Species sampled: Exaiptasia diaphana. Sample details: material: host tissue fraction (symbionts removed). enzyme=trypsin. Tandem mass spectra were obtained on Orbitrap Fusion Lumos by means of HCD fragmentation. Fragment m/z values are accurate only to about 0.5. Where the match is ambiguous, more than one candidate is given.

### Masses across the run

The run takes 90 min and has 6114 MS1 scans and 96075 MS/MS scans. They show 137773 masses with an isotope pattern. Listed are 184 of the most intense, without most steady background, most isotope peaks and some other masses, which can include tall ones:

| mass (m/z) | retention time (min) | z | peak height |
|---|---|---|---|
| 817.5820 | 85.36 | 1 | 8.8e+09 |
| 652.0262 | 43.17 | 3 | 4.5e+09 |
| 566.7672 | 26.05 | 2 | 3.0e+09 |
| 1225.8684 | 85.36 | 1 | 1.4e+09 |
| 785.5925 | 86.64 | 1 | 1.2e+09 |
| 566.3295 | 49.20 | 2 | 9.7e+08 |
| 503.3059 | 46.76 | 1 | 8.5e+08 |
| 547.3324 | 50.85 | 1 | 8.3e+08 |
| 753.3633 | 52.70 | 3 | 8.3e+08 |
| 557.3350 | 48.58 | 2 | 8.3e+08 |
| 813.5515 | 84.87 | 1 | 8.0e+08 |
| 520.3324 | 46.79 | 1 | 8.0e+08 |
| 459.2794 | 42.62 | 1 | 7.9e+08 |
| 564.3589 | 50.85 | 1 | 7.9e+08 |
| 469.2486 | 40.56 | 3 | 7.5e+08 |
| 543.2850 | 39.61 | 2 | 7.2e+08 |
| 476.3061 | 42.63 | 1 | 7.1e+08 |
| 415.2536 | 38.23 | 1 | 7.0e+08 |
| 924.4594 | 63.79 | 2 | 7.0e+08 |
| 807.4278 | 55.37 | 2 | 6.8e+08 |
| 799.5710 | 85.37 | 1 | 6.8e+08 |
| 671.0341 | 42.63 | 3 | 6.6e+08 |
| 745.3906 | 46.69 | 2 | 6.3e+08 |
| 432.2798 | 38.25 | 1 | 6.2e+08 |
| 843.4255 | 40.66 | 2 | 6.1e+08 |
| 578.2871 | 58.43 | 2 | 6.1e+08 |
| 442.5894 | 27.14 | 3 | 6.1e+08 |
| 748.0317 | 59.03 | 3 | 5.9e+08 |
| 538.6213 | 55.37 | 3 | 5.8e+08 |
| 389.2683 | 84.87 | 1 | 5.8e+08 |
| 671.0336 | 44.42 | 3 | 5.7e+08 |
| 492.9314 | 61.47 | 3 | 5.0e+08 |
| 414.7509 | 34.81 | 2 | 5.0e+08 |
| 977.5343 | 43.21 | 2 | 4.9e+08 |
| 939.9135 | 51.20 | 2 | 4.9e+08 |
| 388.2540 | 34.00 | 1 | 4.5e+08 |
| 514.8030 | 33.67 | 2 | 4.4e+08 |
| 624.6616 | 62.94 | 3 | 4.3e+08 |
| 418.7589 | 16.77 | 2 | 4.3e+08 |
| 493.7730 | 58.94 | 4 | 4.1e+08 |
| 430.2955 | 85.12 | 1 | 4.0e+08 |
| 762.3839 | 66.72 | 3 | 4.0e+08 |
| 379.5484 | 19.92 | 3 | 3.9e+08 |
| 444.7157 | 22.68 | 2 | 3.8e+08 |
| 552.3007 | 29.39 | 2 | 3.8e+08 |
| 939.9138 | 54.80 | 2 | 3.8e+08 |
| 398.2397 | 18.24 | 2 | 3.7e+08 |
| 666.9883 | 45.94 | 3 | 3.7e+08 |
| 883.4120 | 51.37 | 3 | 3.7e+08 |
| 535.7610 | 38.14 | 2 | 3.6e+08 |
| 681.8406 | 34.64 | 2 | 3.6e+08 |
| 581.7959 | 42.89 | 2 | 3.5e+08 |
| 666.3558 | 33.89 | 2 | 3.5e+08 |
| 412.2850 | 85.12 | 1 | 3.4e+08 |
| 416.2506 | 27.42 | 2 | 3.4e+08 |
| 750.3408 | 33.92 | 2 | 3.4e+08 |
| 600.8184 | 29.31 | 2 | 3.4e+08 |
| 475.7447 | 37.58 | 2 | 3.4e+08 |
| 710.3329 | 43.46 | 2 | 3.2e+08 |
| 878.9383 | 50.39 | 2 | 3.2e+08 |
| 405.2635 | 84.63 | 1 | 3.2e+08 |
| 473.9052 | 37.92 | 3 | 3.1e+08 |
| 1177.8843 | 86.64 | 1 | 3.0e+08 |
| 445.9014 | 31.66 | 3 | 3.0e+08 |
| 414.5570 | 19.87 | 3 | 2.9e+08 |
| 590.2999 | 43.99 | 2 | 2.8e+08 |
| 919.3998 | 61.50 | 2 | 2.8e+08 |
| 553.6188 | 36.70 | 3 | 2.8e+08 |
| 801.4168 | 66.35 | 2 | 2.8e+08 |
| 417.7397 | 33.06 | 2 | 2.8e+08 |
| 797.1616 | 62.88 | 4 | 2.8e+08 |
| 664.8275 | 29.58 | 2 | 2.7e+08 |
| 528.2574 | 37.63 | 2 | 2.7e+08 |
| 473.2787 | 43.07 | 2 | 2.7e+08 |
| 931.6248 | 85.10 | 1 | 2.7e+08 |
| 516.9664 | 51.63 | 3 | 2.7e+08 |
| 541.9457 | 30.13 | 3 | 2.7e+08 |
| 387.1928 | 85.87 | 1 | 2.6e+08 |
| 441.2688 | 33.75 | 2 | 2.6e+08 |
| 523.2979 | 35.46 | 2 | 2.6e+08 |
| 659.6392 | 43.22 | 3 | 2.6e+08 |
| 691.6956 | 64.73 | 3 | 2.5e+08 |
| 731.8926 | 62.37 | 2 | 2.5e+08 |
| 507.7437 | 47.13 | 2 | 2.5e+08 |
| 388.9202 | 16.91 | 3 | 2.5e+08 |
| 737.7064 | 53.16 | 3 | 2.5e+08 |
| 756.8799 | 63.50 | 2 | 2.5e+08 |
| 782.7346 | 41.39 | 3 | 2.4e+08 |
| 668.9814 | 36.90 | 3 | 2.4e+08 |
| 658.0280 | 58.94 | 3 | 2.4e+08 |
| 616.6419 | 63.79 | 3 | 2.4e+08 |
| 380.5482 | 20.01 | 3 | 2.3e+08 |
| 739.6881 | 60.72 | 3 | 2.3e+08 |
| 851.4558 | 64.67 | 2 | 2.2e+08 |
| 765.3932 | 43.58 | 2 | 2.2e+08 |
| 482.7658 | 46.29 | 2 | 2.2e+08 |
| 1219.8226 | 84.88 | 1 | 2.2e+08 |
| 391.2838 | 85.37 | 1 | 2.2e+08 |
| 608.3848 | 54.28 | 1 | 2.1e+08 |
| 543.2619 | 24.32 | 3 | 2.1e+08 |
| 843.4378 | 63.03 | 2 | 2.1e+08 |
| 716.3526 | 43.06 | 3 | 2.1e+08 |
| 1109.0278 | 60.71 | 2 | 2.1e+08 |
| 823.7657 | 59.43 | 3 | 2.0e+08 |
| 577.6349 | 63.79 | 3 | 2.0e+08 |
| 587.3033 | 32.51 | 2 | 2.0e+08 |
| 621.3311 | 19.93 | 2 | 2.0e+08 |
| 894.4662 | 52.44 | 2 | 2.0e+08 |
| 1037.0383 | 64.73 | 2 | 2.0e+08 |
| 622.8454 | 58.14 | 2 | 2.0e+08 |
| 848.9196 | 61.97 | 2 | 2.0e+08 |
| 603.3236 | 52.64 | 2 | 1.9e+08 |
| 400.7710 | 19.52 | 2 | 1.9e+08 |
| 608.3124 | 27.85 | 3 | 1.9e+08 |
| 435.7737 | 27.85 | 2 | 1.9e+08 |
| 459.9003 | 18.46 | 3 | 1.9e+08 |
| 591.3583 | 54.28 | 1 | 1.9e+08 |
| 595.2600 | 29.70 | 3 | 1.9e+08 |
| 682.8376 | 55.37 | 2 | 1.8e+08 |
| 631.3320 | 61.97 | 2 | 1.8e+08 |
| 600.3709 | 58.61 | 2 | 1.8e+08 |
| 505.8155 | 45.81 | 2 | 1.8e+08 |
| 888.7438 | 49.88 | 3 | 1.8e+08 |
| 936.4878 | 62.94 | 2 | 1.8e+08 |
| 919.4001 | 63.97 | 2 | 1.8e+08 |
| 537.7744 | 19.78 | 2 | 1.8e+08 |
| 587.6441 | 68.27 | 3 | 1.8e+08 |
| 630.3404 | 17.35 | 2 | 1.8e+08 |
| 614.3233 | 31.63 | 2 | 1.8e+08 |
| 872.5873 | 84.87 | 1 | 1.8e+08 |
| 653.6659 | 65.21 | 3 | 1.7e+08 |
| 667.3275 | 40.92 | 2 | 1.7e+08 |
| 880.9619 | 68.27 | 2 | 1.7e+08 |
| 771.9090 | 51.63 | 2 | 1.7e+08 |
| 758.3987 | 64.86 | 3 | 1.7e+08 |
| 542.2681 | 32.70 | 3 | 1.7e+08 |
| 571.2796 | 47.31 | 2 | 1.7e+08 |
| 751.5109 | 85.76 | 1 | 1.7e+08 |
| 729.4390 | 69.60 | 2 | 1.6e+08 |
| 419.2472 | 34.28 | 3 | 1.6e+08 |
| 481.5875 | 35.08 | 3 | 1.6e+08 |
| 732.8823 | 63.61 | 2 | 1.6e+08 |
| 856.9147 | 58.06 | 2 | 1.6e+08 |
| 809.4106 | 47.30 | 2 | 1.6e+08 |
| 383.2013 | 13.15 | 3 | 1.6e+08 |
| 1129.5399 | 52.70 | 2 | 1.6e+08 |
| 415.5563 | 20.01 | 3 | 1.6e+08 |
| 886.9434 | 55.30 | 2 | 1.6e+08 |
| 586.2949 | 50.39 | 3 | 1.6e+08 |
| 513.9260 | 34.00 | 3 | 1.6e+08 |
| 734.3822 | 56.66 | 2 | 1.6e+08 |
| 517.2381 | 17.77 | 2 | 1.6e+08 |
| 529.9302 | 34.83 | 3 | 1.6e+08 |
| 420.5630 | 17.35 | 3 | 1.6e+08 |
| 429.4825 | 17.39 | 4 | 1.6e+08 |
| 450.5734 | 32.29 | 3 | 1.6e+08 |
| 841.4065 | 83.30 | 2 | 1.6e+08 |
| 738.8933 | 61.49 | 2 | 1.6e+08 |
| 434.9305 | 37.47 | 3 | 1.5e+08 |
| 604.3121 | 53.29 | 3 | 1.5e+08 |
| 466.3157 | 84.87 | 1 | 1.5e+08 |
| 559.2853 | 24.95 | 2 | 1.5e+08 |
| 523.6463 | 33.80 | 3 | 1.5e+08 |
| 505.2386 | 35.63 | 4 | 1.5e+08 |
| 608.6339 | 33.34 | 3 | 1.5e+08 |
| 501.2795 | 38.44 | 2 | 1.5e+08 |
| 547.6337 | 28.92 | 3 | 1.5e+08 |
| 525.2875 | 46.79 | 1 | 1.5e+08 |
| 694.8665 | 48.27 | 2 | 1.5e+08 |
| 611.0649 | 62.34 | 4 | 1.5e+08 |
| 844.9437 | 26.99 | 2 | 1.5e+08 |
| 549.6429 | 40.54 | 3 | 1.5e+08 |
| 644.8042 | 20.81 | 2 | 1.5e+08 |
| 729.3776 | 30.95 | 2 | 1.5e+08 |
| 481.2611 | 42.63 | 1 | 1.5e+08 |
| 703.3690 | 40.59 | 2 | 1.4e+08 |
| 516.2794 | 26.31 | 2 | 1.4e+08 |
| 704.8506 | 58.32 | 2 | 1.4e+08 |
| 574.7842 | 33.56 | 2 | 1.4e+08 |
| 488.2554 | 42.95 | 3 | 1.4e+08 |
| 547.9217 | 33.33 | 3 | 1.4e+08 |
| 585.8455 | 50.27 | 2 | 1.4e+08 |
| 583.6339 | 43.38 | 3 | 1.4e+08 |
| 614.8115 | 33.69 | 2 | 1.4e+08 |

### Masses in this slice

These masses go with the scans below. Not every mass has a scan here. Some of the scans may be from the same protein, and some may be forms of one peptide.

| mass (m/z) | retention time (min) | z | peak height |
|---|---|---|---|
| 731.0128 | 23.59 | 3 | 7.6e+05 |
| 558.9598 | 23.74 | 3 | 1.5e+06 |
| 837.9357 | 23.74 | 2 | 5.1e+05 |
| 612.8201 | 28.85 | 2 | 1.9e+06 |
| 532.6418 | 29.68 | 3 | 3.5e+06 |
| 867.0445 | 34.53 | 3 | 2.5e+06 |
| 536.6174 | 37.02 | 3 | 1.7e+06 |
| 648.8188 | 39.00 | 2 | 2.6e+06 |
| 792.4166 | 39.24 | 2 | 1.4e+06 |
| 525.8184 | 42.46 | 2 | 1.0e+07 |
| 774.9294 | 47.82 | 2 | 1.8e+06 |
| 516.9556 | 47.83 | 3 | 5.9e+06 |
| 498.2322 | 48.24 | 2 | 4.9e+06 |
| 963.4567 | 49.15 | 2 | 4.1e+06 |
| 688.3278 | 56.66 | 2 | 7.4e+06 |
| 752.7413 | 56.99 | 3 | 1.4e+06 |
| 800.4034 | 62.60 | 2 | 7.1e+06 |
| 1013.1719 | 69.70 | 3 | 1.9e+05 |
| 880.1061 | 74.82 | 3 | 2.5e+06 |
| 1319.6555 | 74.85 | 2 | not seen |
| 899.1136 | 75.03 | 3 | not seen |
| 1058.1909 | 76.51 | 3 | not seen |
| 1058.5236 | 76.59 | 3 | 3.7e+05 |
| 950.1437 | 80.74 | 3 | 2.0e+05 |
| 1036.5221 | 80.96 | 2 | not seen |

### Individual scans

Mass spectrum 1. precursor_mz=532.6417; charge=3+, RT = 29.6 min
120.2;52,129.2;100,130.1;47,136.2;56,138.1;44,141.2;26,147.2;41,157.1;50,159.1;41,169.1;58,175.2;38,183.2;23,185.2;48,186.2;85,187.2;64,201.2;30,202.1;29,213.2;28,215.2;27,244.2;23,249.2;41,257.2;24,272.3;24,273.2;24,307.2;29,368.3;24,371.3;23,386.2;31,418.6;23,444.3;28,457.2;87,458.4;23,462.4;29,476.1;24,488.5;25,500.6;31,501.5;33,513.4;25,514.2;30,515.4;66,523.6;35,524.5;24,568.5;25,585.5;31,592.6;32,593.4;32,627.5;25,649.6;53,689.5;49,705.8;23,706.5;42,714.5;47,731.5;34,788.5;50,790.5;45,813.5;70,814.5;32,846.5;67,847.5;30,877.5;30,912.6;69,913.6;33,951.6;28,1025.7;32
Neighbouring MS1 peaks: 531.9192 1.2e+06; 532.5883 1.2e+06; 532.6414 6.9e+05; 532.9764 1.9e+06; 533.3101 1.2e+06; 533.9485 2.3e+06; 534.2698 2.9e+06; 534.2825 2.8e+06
Candidates, best first: {"GQLNSAIVVEKPNVK": "almost certain, 99%"}
Assigned peaks: {"457.2": "y4", "186.2": "b2", "813.5": "y7", "912.6": "y8", "649.6": "y12(2+)", "714.5": "y6", "147.2": "y1", "913.6": "y8 iso1", "814.5": "y7 iso1", "592.6": "y11(2+)", "1025.7": "y9", "585.5": "y5", "513.4": "y9(2+)", "705.8": "y13(2+)", "458.4": "y4 iso1"}

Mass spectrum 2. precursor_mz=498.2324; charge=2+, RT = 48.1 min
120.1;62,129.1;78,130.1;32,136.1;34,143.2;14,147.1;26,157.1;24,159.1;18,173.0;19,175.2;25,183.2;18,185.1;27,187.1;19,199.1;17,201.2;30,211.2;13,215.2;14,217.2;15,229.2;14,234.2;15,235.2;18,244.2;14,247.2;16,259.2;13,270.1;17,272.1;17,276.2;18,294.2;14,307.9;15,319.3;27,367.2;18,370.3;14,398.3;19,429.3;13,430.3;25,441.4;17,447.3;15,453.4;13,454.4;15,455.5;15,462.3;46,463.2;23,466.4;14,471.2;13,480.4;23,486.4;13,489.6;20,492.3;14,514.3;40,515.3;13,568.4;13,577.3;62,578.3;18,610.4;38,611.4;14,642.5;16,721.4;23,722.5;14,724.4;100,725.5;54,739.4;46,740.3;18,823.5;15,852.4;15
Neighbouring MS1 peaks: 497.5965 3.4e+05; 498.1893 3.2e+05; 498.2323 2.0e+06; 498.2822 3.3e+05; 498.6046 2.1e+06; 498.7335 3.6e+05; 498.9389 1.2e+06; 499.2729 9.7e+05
Candidates, best first: {"GDVFDWTR": "almost certain, 99%"}
Assigned peaks: {"724.4": "y5", "120.1": "imm(F)", "577.3": "y4", "725.5": "y5 iso1", "462.3": "y3", "175.2": "y1", "489.6": "prec-H2O(2+)", "173.0": "b2", "578.3": "y4 iso1", "276.2": "y2", "159.1": "imm(W)", "272.1": "b3", "823.5": "y6", "244.2": "a3", "259.2": "y2-NH3"}

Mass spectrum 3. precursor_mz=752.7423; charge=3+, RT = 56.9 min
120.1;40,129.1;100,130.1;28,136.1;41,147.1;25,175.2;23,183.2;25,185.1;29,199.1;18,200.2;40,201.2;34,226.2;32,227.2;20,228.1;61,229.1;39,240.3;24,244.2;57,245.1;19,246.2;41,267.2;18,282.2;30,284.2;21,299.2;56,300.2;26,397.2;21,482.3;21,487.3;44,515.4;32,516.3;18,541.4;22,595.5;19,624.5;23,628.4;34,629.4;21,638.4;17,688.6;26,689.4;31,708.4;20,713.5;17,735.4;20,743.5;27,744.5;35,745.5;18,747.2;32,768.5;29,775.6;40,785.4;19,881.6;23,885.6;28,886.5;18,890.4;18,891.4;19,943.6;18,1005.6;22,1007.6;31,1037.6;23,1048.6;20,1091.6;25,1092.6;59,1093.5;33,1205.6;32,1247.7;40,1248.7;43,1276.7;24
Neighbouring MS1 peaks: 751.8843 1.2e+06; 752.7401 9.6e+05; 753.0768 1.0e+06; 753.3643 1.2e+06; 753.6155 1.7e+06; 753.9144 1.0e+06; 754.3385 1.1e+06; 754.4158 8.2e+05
Candidates, best first: {"[+42.0106]-SNKDPALIKPIDDVTYSLPK": "highly likely, 85%", "none of these": "less likely, 15%"}
Assigned peaks: {"129.1": "y1-H2O", "244.2": "y2 or b2", "487.3": "b4", "136.1": "imm(Y)", "1247.7": "y11", "226.2": "y2-H2O or b2-H2O", "768.5": "b7", "885.6": "y16(2+)", "688.6": "y12(2+)", "147.1": "y1", "624.5": "y11(2+)", "881.6": "b8", "1037.6": "y9", "708.4": "y6"}

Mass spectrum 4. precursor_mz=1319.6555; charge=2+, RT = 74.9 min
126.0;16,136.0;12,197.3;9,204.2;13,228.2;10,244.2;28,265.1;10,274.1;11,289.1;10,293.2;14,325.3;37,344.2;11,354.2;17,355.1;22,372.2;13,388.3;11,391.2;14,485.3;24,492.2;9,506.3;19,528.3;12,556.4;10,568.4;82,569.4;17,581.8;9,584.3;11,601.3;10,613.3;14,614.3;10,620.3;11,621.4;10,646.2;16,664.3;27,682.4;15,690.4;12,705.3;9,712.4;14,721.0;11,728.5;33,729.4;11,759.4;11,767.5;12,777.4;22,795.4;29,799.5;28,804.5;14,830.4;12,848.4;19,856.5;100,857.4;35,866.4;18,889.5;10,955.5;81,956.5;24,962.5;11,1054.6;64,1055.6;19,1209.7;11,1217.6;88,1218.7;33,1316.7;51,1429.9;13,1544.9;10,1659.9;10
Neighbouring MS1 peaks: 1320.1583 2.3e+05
Candidates, best first: {"GTSYTGDIALDDIVYVVGAC[+57.0215]PVQPK": "almost certain, 99%"}
Assigned peaks: {"856.5": "y8", "1217.6": "y11", "568.4": "y5", "955.5": "y9", "1054.6": "y10", "1316.7": "y12", "857.4": "y8 iso1", "1218.7": "y11 iso1", "728.5": "y6", "795.4": "b8", "244.2": "y2", "799.5": "y7", "664.3": "b7-H2O", "956.5": "y9 iso1", "355.1": "y3-NH3", "777.4": "b8-H2O", "1055.6": "y10 iso1", "848.4": "b9-H2O", "866.4": "b9", "354.2": "y3-H2O", "569.4": "y5 iso1", "682.4": "b7", "391.2": "b4-H2O", "372.2": "y3", "1429.9": "y13", "136.0": "imm(Y)", "830.4": "y15(2+)", "767.5": "a8", "729.4": "y6 iso1", "962.5": "b10-NH3", "1544.9": "y14", "228.2": "b3-H2O", "1659.9": "y15", "492.2": "b5-H2O"}

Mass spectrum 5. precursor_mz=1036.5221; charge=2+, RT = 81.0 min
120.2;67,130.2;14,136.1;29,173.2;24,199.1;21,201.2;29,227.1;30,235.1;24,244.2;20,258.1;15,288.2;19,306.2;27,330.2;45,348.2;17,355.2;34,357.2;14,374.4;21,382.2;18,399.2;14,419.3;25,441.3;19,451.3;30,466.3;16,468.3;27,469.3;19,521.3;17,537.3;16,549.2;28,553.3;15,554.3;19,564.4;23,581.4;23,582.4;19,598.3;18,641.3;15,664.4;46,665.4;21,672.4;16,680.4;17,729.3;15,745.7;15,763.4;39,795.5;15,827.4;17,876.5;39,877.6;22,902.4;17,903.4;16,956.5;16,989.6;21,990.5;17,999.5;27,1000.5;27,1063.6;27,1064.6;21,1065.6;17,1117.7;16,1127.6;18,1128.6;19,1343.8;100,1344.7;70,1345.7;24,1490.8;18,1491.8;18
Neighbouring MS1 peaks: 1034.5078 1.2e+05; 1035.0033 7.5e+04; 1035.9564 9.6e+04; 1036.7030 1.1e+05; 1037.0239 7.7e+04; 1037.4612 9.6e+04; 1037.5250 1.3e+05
Candidates, best first: {"LSFAYFPEQILVDC[+57.0215]IEK": "almost certain, 99%"}
Assigned peaks: {"1343.8": "y11", "1344.7": "y11 iso1", "120.2": "imm(F)", "664.4": "y5", "330.2": "b3-H2O", "763.4": "y6", "876.5": "y7", "201.2": "b2", "136.1": "imm(Y)", "549.2": "y4", "419.3": "b4", "173.2": "a2", "564.4": "b5-H2O", "877.6": "y7 iso1", "665.4": "y5 iso1", "989.6": "y8", "554.3": "a5", "582.4": "b5", "1490.8": "y12", "1491.8": "y12 iso1", "827.4": "y13(2+)", "348.2": "b3", "990.5": "y8 iso1", "1117.7": "y9", "672.4": "y11(2+)", "729.3": "b6", "130.2": "y1-NH3"}

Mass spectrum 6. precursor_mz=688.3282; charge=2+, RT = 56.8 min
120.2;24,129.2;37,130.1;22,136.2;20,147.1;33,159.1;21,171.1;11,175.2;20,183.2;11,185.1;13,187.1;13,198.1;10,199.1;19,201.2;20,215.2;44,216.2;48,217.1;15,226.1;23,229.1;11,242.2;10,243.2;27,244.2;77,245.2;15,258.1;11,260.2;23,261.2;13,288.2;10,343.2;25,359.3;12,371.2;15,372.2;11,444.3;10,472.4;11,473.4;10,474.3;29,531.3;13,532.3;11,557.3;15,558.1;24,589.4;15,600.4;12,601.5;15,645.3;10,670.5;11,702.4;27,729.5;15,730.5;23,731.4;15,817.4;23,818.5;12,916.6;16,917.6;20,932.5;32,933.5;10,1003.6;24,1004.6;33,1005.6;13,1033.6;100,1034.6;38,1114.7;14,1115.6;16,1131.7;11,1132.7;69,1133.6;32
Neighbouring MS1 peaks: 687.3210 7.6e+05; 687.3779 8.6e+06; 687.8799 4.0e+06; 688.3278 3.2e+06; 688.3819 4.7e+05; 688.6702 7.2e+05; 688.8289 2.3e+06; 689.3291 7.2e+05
Candidates, best first: {"NEVTDDIDWIR": "almost certain, 99%"}
Assigned peaks: {"1033.6": "y8", "244.2": "b2", "1132.7": "y9", "216.2": "a2", "1034.6": "y8 iso1", "1133.6": "y9 iso1", "932.5": "y7", "474.3": "y3", "702.4": "y5", "343.2": "b3", "226.1": "b2-H2O", "817.4": "y6", "159.1": "imm(W)", "175.2": "y1", "1115.6": "y9-NH3", "589.4": "y4", "531.3": "a5", "818.5": "y6 iso1", "444.3": "b4", "288.2": "y2", "933.5": "y7 iso1"}

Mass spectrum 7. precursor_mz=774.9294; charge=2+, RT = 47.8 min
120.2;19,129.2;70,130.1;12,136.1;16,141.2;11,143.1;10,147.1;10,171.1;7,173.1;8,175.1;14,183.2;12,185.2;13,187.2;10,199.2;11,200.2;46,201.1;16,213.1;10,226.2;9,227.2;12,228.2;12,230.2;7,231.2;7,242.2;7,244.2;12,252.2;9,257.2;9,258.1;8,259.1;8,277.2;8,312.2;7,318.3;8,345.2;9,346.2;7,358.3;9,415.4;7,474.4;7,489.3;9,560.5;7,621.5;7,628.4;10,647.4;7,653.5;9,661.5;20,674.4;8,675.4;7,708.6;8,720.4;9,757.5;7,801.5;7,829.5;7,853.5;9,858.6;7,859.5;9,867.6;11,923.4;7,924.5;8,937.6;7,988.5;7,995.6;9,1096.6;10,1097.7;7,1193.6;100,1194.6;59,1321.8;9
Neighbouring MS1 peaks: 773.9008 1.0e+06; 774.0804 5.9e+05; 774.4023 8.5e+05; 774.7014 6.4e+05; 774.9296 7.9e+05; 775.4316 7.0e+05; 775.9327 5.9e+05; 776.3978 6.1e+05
Candidates, best first: {"NIKPTQFVFEGIR": "almost certain, 99%"}
Assigned peaks: {"1193.6": "y10", "1194.6": "y10 iso1", "200.2": "a2", "661.5": "y11(2+)", "120.2": "imm(F)", "175.1": "y1", "228.2": "b2", "867.6": "y7", "1096.6": "y9", "720.4": "y6", "345.2": "y3", "489.3": "y8-H2O(2+)", "1321.8": "y11", "995.6": "y8", "1097.7": "y9 iso1", "621.5": "y5", "474.4": "y4", "415.4": "b7(2+)", "801.5": "a7", "829.5": "b7"}

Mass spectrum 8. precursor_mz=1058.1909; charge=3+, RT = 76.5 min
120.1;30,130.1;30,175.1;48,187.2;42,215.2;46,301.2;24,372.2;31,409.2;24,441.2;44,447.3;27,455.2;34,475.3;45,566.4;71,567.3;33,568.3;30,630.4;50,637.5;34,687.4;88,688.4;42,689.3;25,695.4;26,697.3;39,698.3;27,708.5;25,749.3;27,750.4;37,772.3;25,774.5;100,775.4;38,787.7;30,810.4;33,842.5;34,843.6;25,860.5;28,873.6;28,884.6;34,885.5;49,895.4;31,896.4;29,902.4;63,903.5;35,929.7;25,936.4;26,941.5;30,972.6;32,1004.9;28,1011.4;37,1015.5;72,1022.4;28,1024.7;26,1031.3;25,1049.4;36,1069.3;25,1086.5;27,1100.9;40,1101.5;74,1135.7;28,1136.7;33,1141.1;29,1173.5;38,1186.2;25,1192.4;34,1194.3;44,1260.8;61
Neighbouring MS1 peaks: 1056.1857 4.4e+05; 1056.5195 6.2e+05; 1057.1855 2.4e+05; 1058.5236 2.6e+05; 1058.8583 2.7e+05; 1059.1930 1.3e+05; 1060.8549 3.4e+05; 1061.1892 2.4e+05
Candidates, best first: {"SNVATISLWPGPVNTEFVSSALQSPDANDR": "highly likely, 90%"}
Assigned peaks: {"774.5": "y7", "687.4": "y6", "1015.5": "y9", "902.4": "y8", "1260.8": "y12", "175.1": "y1", "475.3": "y4", "1194.3": "y22(2+)", "688.4": "y6 iso1", "1100.9": "y21(2+)", "775.4": "y7 iso1", "1173.5": "y11", "903.5": "y8 iso1", "972.6": "b9", "372.2": "b4", "120.1": "imm(F)", "1086.5": "y10", "301.2": "b3"}

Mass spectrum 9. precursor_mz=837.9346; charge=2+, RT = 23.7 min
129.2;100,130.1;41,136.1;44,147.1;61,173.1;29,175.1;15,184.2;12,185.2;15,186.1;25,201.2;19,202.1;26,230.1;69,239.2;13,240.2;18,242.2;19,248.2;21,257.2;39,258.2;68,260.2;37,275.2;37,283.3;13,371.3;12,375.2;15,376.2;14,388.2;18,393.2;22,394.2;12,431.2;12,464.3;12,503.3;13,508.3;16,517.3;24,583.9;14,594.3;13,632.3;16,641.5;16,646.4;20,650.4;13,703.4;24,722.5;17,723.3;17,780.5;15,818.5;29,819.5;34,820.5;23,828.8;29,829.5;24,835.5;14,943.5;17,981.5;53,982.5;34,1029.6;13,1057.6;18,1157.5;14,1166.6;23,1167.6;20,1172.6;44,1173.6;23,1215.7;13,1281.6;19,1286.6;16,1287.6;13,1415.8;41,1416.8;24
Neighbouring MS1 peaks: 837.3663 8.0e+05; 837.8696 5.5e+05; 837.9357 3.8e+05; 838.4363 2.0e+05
Candidates, best first: {"SLSTTRPTVNDQDLK": "almost certain, 99%"}
Assigned peaks: {"129.2": "y1-H2O", "147.1": "y1", "1172.6": "b11", "1415.8": "b13", "260.2": "y2 or a3", "173.1": "a2", "828.8": "prec-H2O(2+)", "1416.8": "b13 iso1", "1173.6": "b11 iso1", "646.4": "b6", "201.2": "b2", "242.2": "y2-H2O", "1057.6": "b10", "943.5": "b9", "1286.6": "y11", "375.2": "y3", "1287.6": "y11 iso1", "503.3": "y4", "1029.6": "y9", "371.3": "b4-H2O"}

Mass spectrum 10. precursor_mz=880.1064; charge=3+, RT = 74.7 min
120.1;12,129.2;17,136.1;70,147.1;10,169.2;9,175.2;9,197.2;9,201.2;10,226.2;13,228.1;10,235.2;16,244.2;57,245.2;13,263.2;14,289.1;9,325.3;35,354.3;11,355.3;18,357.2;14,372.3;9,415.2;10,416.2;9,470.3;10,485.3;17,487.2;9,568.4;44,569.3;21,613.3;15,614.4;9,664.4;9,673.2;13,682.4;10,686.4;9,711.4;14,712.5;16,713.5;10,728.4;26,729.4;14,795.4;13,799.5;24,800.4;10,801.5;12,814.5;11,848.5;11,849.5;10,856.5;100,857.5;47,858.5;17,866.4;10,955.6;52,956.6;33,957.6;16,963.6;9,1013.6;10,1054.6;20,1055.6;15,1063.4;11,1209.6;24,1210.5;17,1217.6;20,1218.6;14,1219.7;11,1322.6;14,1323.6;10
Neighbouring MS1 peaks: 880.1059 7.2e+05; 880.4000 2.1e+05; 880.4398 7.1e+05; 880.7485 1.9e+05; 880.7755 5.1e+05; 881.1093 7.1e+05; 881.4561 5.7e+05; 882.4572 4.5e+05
The same neutral mass as scan 4, at another charge and at about the same time. Shared peaks include that scan's y3, y5, y6, y7, y8, y9, y10 and y11.
Candidates, best first: {"GTSYTGDIALDDIVYVVGAC[+57.0215]PVQPK": "almost certain, 99%"}
Assigned peaks: {"856.5": "y8", "136.1": "imm(Y)", "244.2": "y2", "955.6": "y9", "857.5": "y8 iso1", "568.4": "y5", "956.6": "y9 iso1", "728.4": "y6", "1209.6": "b12", "799.5": "y7", "569.3": "y5 iso1", "1054.6": "y10", "1217.6": "y11", "355.3": "y3-NH3", "129.2": "y1-H2O", "1210.5": "b12 iso1", "1055.6": "y10 iso1", "729.4": "y6 iso1", "1322.6": "b13", "711.4": "b14(2+) or y6-NH3", "1218.6": "y11 iso1", "226.2": "y2-H2O", "795.4": "b8", "354.3": "y3-H2O", "848.5": "b9-H2O", "228.1": "b3-H2O", "800.4": "y7 iso1", "1323.6": "b13 iso1", "147.1": "y1", "682.4": "b7", "866.4": "b9", "372.3": "y3"}

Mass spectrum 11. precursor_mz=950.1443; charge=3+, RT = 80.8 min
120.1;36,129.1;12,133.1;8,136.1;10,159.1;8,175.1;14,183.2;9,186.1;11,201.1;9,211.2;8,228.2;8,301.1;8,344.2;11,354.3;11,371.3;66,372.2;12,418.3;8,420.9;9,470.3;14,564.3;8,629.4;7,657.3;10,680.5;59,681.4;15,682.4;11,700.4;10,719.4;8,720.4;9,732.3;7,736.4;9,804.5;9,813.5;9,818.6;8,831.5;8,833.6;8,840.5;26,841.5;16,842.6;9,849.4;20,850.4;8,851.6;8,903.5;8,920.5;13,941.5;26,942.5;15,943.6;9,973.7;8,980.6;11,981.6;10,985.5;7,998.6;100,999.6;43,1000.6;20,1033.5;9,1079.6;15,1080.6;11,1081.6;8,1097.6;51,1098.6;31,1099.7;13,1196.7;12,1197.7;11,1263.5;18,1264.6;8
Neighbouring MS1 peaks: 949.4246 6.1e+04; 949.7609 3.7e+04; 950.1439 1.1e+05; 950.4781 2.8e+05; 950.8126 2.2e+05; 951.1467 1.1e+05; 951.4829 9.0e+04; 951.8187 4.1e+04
Candidates, best first: {"GQSYQGDIAIDDIEFVVGTC[+57.0215]PIVPVR": "almost certain, 99%"}
Assigned peaks: {"998.6": "y9", "371.3": "y3", "680.5": "y6", "1097.6": "y10", "999.6": "y9 iso1", "120.1": "imm(F)", "1098.6": "y10 iso1", "941.5": "y8", "840.5": "y7", "849.4": "b8", "1263.5": "b12", "841.5": "y7 iso1", "942.5": "y8 iso1", "1079.6": "y10-H2O", "681.4": "y6 iso1", "175.1": "y1", "470.3": "y4", "920.5": "b9", "372.2": "y3 iso1", "1196.7": "y11", "186.1": "b2", "980.6": "y9-H2O", "354.3": "y3-NH3", "136.1": "imm(Y)", "736.4": "b7", "1033.5": "b10", "420.9": "y7(2+)", "1264.6": "b12 iso1", "850.4": "b8 iso1", "831.5": "b8-H2O", "418.3": "b4-H2O", "903.5": "b9-NH3", "719.4": "b7-NH3", "564.3": "b5"}

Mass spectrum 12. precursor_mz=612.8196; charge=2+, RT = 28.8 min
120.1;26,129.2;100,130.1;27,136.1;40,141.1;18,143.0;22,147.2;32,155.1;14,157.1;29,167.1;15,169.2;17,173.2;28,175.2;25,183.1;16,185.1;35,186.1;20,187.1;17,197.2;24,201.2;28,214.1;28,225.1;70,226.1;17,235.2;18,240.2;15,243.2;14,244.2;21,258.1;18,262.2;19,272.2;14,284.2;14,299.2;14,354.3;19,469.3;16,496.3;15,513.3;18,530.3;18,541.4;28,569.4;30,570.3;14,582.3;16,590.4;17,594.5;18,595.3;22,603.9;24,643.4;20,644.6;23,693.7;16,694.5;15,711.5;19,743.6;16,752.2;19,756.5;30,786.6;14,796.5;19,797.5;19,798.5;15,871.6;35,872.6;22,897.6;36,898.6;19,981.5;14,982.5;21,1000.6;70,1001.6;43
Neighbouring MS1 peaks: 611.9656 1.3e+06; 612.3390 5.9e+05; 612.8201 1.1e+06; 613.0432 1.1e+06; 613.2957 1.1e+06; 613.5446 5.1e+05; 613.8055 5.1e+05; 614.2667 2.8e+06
Candidates, best first: {"SHEDLINQLR": "almost certain, 99%"}
Assigned peaks: {"225.1": "b2", "1000.6": "y8", "1001.6": "y8 iso1", "871.6": "y7", "756.5": "y6", "569.4": "y9(2+)", "157.1": "y1-H2O", "175.2": "y1", "603.9": "prec-H2O(2+)", "197.2": "a2", "872.6": "y7 iso1", "643.4": "y5", "354.3": "b3", "530.3": "y4", "513.3": "y4-NH3", "582.3": "b5", "469.3": "b4"}

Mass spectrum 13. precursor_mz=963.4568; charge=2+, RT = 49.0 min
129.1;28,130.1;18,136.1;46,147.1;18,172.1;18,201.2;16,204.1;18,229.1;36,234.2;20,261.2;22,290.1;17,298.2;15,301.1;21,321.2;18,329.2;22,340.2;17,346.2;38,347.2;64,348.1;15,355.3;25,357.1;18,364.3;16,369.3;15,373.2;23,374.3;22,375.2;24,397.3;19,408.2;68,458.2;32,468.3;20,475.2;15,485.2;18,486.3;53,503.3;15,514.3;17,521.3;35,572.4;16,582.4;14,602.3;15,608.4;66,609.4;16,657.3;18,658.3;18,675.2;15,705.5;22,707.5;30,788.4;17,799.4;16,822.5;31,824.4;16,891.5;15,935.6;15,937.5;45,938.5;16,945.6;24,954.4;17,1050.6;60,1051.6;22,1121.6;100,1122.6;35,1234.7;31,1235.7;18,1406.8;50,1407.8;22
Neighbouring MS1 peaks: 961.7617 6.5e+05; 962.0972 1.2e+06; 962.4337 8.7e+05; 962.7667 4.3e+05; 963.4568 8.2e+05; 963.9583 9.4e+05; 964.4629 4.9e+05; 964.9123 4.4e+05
Candidates, best first: {"GNGYQGDIALDDVSISSSK": "almost certain, 99%"}
Assigned peaks: {"1121.6": "y11", "408.2": "y4", "608.4": "y6", "1050.6": "y10", "1406.8": "y14", "136.1": "imm(Y)", "937.5": "y9", "229.1": "b3", "521.3": "y5", "1122.6": "y11 iso1", "1234.7": "y12", "822.5": "y8", "707.5": "y7", "129.1": "y1-H2O", "375.2": "b4-NH3", "1051.6": "y10 iso1", "1407.8": "y14 iso1", "234.2": "y2", "172.1": "b2", "321.2": "y3", "1235.7": "y12 iso1", "147.1": "y1", "954.4": "prec-H2O(2+)", "788.4": "b8-NH3", "364.3": "a4", "938.5": "y9 iso1", "201.2": "a3", "609.4": "y6 iso1", "503.3": "y5-H2O or b5-NH3", "675.2": "b7-NH3"}

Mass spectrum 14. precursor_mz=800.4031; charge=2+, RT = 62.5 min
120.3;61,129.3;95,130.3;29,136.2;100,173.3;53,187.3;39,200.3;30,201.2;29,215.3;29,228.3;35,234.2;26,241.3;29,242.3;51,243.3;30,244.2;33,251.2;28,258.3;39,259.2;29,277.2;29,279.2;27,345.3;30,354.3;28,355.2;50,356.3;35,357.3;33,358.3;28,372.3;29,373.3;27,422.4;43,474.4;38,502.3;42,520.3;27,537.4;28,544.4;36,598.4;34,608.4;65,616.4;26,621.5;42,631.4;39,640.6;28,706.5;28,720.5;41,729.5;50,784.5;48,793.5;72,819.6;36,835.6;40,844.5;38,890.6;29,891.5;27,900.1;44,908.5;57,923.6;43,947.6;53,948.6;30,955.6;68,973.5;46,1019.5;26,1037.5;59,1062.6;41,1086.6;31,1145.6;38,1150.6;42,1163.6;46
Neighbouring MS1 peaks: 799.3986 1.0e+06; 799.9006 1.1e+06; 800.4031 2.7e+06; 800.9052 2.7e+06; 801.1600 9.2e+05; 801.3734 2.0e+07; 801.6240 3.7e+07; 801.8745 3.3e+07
Candidates, best first: {"SLSDSYQVVFEGIR": "highly likely, 90%"}
Assigned peaks: {"136.2": "imm(Y)", "120.3": "imm(F)", "173.3": "a2", "947.6": "y8", "621.5": "y5", "720.5": "y6", "474.4": "y4", "819.6": "y7", "345.3": "y3", "948.6": "y8 iso1"}

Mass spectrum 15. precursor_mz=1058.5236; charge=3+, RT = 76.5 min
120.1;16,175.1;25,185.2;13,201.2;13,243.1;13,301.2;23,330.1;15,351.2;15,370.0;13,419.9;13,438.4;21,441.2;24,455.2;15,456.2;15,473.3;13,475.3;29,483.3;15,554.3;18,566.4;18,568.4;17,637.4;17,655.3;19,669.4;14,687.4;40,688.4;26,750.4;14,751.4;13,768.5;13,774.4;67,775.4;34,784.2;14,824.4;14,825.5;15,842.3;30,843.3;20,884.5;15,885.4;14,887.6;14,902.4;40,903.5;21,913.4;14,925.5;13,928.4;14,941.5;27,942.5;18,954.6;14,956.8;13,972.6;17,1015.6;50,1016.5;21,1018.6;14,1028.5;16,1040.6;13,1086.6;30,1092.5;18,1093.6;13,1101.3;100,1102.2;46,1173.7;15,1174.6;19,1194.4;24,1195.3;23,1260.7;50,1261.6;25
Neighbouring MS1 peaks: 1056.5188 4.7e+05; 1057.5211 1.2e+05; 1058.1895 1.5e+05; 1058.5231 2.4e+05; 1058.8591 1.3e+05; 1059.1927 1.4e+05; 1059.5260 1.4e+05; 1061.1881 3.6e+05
Candidates, best first: {"SNVATISLWPGPVNTEFVSSALQSPDANDR as its M+1 isotope": "highly likely, 90%"}
Assigned peaks: {"1101.3": "y21(2+)", "774.4": "y7", "1015.6": "y9", "1260.7": "y12", "687.4": "y6", "902.4": "y8", "775.4": "y7 iso1", "1086.6": "y10", "475.3": "y4", "175.1": "y1", "1261.6": "y12 iso1", "1194.4": "y22(2+)", "301.2": "b3", "1016.5": "y9 iso1", "903.5": "y8 iso1", "655.3": "b7-H2O", "568.4": "b6-H2O", "972.6": "b9", "120.1": "imm(F)", "1173.7": "y11", "455.2": "b5-H2O", "954.6": "b9-H2O", "669.4": "y6-H2O", "473.3": "b5", "185.2": "b2-NH3", "768.5": "b8-H2O"}

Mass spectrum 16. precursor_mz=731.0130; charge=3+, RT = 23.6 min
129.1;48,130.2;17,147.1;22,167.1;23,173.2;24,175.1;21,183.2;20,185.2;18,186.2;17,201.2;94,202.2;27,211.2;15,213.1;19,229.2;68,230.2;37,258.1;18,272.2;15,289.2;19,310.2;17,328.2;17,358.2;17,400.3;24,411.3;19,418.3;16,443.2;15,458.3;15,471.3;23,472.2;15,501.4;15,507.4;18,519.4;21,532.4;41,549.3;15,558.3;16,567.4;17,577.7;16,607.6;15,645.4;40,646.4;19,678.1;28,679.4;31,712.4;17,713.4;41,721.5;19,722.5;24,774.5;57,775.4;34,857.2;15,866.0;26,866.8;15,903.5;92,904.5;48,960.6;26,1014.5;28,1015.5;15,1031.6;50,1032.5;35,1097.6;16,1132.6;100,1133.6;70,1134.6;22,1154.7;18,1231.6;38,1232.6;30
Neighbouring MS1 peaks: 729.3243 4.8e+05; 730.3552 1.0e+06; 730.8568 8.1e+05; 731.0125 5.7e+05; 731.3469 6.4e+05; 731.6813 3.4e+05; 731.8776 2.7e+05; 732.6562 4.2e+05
Candidates, best first: {"NSGTTPSYQTGPATDH[+57.0215]TLGTK": "more likely than not, 75%", "none of these": "less likely, 25%"}
Assigned peaks: {"129.1": "y1-H2O", "713.4": "y6", "645.4": "b7 or y18(3+)", "866.0": "y16(2+)", "400.3": "y4-H2O", "147.1": "y1", "519.4": "y5", "185.2": "b2-NH3", "1154.7": "y11", "418.3": "y4", "558.3": "b6", "1097.6": "y10", "577.7": "y11(2+) or y16(3+)", "549.3": "y10(2+)", "443.2": "b5-H2O"}

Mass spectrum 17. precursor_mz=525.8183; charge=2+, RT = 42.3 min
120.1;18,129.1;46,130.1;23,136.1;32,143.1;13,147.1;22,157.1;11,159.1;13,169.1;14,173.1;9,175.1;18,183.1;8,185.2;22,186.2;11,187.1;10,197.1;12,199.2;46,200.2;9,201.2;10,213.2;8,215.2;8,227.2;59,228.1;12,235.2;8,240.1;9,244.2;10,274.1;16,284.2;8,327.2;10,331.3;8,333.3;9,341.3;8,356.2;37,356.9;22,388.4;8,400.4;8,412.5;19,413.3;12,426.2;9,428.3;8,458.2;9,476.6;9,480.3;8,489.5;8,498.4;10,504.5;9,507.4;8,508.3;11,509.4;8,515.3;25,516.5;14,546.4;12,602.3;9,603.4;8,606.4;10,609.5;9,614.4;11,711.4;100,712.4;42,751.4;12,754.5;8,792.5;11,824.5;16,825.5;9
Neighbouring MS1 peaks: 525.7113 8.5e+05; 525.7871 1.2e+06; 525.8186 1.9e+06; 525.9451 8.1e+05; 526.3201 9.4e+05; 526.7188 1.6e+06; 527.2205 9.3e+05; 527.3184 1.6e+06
Candidates, best first: {"LIIPVGPEGR": "almost certain, 99%"}
Assigned peaks: {"711.4": "y7", "227.2": "b2", "199.2": "a2", "712.4": "y7 iso1", "356.2": "y7(2+)", "515.3": "y5", "175.1": "y1", "824.5": "y8", "614.4": "y6", "157.1": "y1-H2O", "458.2": "y4", "825.5": "y8 iso1"}

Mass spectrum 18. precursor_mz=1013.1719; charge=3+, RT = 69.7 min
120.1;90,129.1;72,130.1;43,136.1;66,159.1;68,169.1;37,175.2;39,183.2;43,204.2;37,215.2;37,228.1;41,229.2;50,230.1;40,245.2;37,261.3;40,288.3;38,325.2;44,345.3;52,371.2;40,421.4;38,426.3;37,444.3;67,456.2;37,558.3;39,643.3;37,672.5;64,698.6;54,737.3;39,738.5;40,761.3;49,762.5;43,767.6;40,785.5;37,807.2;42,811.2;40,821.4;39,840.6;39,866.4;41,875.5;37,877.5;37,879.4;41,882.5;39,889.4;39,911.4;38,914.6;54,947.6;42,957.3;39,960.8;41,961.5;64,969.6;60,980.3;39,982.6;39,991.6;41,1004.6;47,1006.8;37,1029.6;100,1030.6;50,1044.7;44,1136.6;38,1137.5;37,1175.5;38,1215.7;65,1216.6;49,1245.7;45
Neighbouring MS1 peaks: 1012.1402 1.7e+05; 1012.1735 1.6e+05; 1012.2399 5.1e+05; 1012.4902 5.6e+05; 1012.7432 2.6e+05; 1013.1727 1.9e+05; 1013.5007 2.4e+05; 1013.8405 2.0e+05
Candidates, best first: {"IFDTAGKPFYEQPLNTWDEINNVGLR": "almost certain, 99%"}
Assigned peaks: {"1029.6": "y9", "120.1": "imm(F)", "159.1": "imm(W)", "444.3": "y4", "136.1": "imm(Y)", "1215.7": "y10", "672.5": "y6", "914.6": "y8", "345.3": "y3", "1030.6": "y9 iso1", "1216.6": "y10 iso1", "1245.7": "y21(2+)", "261.3": "b2", "175.2": "y1", "558.3": "y5", "288.3": "y2", "785.5": "y7", "426.3": "y4-H2O"}

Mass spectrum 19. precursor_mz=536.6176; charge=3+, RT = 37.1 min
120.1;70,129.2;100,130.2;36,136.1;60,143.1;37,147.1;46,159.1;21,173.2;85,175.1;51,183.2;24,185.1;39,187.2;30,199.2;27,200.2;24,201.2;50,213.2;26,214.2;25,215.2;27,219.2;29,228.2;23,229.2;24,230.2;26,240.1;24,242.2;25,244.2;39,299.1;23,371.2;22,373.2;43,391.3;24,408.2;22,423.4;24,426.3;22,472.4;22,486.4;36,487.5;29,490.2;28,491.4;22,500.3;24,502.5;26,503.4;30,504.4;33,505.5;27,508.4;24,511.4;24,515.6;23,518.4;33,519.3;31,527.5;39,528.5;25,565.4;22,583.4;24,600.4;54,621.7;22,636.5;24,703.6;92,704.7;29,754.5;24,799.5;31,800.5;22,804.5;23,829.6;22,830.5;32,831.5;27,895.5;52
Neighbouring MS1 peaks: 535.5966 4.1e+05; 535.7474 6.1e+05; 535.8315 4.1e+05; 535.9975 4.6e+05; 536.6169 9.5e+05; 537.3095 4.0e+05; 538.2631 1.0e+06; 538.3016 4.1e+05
Candidates, best first: {"KTDGYSGADINIVVR": "highly likely, 95%"}
Assigned peaks: {"173.2": "b3(2+)", "136.1": "imm(Y)", "600.4": "y5", "895.5": "b9", "175.1": "y1", "373.2": "y3", "486.4": "y4", "187.2": "y3(2+)", "230.2": "b2", "213.2": "b2-NH3", "583.4": "y5-NH3", "565.4": "b5"}

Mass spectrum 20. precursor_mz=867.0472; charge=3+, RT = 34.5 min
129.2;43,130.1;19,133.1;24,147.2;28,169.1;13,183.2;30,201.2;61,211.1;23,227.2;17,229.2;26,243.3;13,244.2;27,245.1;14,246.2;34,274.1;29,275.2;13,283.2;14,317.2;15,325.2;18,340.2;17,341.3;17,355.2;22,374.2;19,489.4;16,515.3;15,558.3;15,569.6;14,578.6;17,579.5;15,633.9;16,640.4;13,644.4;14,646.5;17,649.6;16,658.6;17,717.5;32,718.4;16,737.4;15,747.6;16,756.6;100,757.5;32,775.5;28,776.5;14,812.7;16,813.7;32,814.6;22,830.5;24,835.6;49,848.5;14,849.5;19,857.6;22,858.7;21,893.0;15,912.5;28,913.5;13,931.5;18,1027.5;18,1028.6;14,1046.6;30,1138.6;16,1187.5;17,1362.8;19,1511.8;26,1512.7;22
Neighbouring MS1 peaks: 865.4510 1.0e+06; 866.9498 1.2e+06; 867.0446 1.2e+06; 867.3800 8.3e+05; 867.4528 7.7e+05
Candidates, best first: {"EVEDQGGVC[+57.0215]IPVQC[+57.0215]DHGNDDQVK as its M+1 isotope": "almost certain, 99%"}
Assigned peaks: {"756.6": "y13(2+)", "201.2": "a2", "129.2": "y1-H2O", "246.2": "y2", "1046.6": "b19-H2O(2+)", "912.5": "y8", "147.2": "y1", "775.5": "y7", "229.2": "b2", "1511.8": "y13", "211.1": "b2-H2O", "1512.7": "y13 iso1", "374.2": "y3", "1027.5": "y9", "340.2": "b3-H2O", "1187.5": "y10", "658.6": "y11(2+)", "718.4": "y6", "489.4": "y4", "893.0": "y15(2+)", "776.5": "y7 iso1", "1028.6": "y9 iso1", "640.4": "b6-H2O", "913.5": "y8 iso1"}

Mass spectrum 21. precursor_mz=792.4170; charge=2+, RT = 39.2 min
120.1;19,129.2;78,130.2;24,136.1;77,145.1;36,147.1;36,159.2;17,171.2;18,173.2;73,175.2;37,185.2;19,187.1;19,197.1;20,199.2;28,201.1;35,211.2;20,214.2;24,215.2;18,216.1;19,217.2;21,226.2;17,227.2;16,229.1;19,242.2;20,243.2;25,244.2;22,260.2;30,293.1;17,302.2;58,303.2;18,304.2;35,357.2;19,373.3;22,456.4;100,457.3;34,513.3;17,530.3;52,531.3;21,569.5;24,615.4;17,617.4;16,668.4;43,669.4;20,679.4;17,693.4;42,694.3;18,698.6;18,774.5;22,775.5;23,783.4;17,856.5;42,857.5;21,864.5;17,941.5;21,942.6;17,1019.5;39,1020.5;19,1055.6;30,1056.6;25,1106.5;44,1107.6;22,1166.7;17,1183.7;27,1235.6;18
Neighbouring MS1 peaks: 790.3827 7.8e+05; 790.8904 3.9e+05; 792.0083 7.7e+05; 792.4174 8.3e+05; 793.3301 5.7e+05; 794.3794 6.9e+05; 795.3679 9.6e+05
Candidates, best first: {"TAEVQNNEELPVLK": "almost certain, 99%"}
Assigned peaks: {"456.4": "y4", "129.2": "y1-H2O", "173.2": "b2", "302.2": "b3", "147.1": "y1", "145.1": "a2", "457.3": "y4 iso1", "1055.6": "y9", "260.2": "y2", "1183.7": "y10", "1056.6": "y9 iso1", "243.2": "y2-NH3", "569.5": "y5", "373.3": "a4", "941.5": "y8", "242.2": "y2-H2O", "698.6": "y6", "783.4": "prec-H2O(2+)", "615.4": "a6", "1166.7": "y10-NH3"}

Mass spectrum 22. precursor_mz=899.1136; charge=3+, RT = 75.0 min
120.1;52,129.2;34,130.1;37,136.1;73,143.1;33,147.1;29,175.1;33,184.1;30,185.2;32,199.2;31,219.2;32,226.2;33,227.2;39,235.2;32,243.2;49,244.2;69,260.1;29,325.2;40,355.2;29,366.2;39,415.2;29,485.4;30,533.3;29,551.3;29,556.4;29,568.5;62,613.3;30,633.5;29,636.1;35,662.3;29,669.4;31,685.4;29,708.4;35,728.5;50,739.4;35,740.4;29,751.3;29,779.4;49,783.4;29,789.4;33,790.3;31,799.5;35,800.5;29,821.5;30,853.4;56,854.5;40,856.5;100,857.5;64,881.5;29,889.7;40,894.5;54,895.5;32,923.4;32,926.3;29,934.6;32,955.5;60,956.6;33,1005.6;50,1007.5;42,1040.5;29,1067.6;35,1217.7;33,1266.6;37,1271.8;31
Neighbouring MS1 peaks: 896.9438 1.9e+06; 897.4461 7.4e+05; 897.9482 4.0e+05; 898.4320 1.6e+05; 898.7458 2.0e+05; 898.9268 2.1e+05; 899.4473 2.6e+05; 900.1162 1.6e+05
Candidates, best first: {"[+57.0215]-GTSYTGDIALDDIVYVVGAC[+57.0215]PVQPK": "less likely, 20%", "GTSYTGD[+57.0215]IALDDIVYVVGAC[+57.0215]PVQPK": "less likely, 5%", "none of these": "more likely than not, 75%"}
Too few site-determining ions to place the modification firmly.
Assigned peaks, assuming the first: {"856.5": "y8", "136.1": "imm(Y)", "244.2": "y2", "857.5": "y8 iso1", "568.5": "y5", "955.5": "y9", "728.5": "y6", "1266.6": "b12", "799.5": "y7", "739.4": "b7", "129.2": "y1-H2O", "226.2": "y2-H2O", "956.6": "y9 iso1", "1217.7": "y11", "923.4": "b9", "821.5": "b15(2+) or y15-H2O(2+)", "147.1": "y1", "551.3": "y5-NH3", "355.2": "y3-NH3"}

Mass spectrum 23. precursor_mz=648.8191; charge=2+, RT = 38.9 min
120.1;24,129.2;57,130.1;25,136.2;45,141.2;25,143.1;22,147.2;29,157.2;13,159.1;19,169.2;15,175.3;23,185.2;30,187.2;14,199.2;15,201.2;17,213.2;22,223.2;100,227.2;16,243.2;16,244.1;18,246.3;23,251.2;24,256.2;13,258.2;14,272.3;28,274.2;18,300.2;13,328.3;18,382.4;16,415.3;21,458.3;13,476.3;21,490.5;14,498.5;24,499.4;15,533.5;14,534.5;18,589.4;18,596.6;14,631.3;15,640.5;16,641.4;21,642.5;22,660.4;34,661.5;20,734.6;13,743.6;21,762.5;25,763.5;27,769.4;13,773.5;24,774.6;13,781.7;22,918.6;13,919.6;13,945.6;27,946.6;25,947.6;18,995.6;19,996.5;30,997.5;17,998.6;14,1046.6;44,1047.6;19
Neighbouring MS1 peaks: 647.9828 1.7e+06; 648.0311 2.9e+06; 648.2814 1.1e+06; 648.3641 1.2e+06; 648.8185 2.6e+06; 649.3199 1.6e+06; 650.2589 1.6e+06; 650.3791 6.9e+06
Candidates, best first: {"SYTGDIAIDDVK": "almost certain, 99%"}
Assigned peaks: {"223.2": "a2", "129.2": "y1-H2O", "136.2": "imm(Y)", "1046.6": "y10", "660.4": "y6", "147.2": "y1", "945.6": "y9", "251.2": "b2", "773.5": "y7", "246.3": "y2", "476.3": "y4", "1047.6": "y10 iso1", "589.4": "y5", "774.6": "y7 iso1", "458.3": "y4-H2O", "918.6": "b9-H2O"}

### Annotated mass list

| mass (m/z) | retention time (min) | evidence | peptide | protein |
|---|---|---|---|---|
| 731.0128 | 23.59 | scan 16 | NSGTTPSYQTGPATDH[+57.0215]TLGTK (uncertain) | MAM domain-containing protein (A0A913XHK4), if the peptide is right |
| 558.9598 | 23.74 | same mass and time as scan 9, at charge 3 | SLSTTRPTVNDQDLK | vesicle-fusing ATPase (A0A913YV21) |
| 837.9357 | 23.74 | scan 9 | SLSTTRPTVNDQDLK | vesicle-fusing ATPase (A0A913YV21) |
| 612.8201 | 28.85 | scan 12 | SHEDLINQLR | Protein-L-isoaspartate O-methyltransferase (A0A913XVK6) |
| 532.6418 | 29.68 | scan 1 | GQLNSAIVVEKPNVK | vesicle-fusing ATPase (A0A913YV21) |
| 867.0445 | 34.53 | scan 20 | EVEDQGGVC[+57.0215]IPVQC[+57.0215]DHGNDDQVK as its M+1 isotope | Dehydrogenase/reductase SDR family member 1 (A0A913XAE8) |
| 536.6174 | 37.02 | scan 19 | KTDGYSGADINIVVR | vesicle-fusing ATPase (A0A913YV21) |
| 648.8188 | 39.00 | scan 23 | SYTGDIAIDDVK | MAM domain-containing protein (A0A913XHK4) |
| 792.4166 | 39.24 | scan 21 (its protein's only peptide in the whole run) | TAEVQNNEELPVLK | Uncharacterized protein (A0A913XX38) (rests on one peptide) |
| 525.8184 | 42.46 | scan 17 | LIIPVGPEGR | Protein-L-isoaspartate O-methyltransferase (A0A913XVK6) |
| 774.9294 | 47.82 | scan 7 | NIKPTQFVFEGIR | MAM domain-containing protein (A0A913XHK4) |
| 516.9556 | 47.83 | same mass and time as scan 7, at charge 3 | NIKPTQFVFEGIR | MAM domain-containing protein (A0A913XHK4) |
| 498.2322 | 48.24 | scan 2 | GDVFDWTR | MAM domain-containing protein (A0A913XHK4) |
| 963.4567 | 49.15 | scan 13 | GNGYQGDIALDDVSISSSK | MAM domain-containing protein (A0A913XHK4) |
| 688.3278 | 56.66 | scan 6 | NEVTDDIDWIR | MAM domain-containing protein (A0A913XHK4) |
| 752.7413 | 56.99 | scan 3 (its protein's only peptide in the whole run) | [+42.0106]-SNKDPALIKPIDDVTYSLPK | DUF885 domain-containing protein (A0A913Y367) (rests on one peptide) |
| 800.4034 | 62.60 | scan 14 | SLSDSYQVVFEGIR | MAM domain-containing protein (A0A913XHK4) |
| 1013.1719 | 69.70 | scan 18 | IFDTAGKPFYEQPLNTWDEINNVGLR | Dehydrogenase/reductase SDR family member 1 (A0A913XAE8) |
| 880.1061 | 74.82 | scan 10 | GTSYTGDIALDDIVYVVGAC[+57.0215]PVQPK | MAM domain-containing protein (A0A913XHK4) |
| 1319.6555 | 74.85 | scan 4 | GTSYTGDIALDDIVYVVGAC[+57.0215]PVQPK | MAM domain-containing protein (A0A913XHK4) |
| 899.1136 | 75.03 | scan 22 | [+57.0215]-GTSYTGDIALDDIVYVVGAC[+57.0215]PVQPK (only a guess) | MAM domain-containing protein (A0A913XHK4), if the peptide is right |
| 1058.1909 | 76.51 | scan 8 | SNVATISLWPGPVNTEFVSSALQSPDANDR | Dehydrogenase/reductase SDR family member 1 (A0A913XAE8) |
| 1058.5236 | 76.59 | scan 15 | SNVATISLWPGPVNTEFVSSALQSPDANDR as its M+1 isotope | Dehydrogenase/reductase SDR family member 1 (A0A913XAE8) |
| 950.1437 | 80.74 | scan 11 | GQSYQGDIAIDDIEFVVGTC[+57.0215]PIVPVR | MAM domain-containing protein (A0A913XHK4) |
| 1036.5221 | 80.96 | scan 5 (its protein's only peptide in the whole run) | LSFAYFPEQILVDC[+57.0215]IEK | Aminotransferase class I/classII large domain-containing protein (A0A913XQL4) (rests on one peptide) |

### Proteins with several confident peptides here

- Scans 1, 9 and 19: 3 peptides of vesicle-fusing ATPase (A0A913YV21). These scans cover residues 113-127, 327-341 and 412-426 of its 439 residues.
- Scans 2, 4, 6, 7, 10, 11, 13, 14 and 23: 8 peptides of MAM domain-containing protein (A0A913XHK4). These scans cover residues 1157-1195, 1345-1376, 1395-1405, 1526-1537, 1563-1570 and 1687-1712 of its 1782 residues. Scans 16 and 22 may belong here too.
- Scans 8, 15, 18 and 20: 3 peptides of Dehydrogenase/reductase SDR family member 1 (A0A913XAE8). These scans cover residues 60-82, 110-135 and 194-223 of its 322 residues.
- Scans 12 and 17: 2 peptides of Protein-L-isoaspartate O-methyltransferase (A0A913XVK6). These scans cover residues 23-32 and 193-202 of its 243 residues.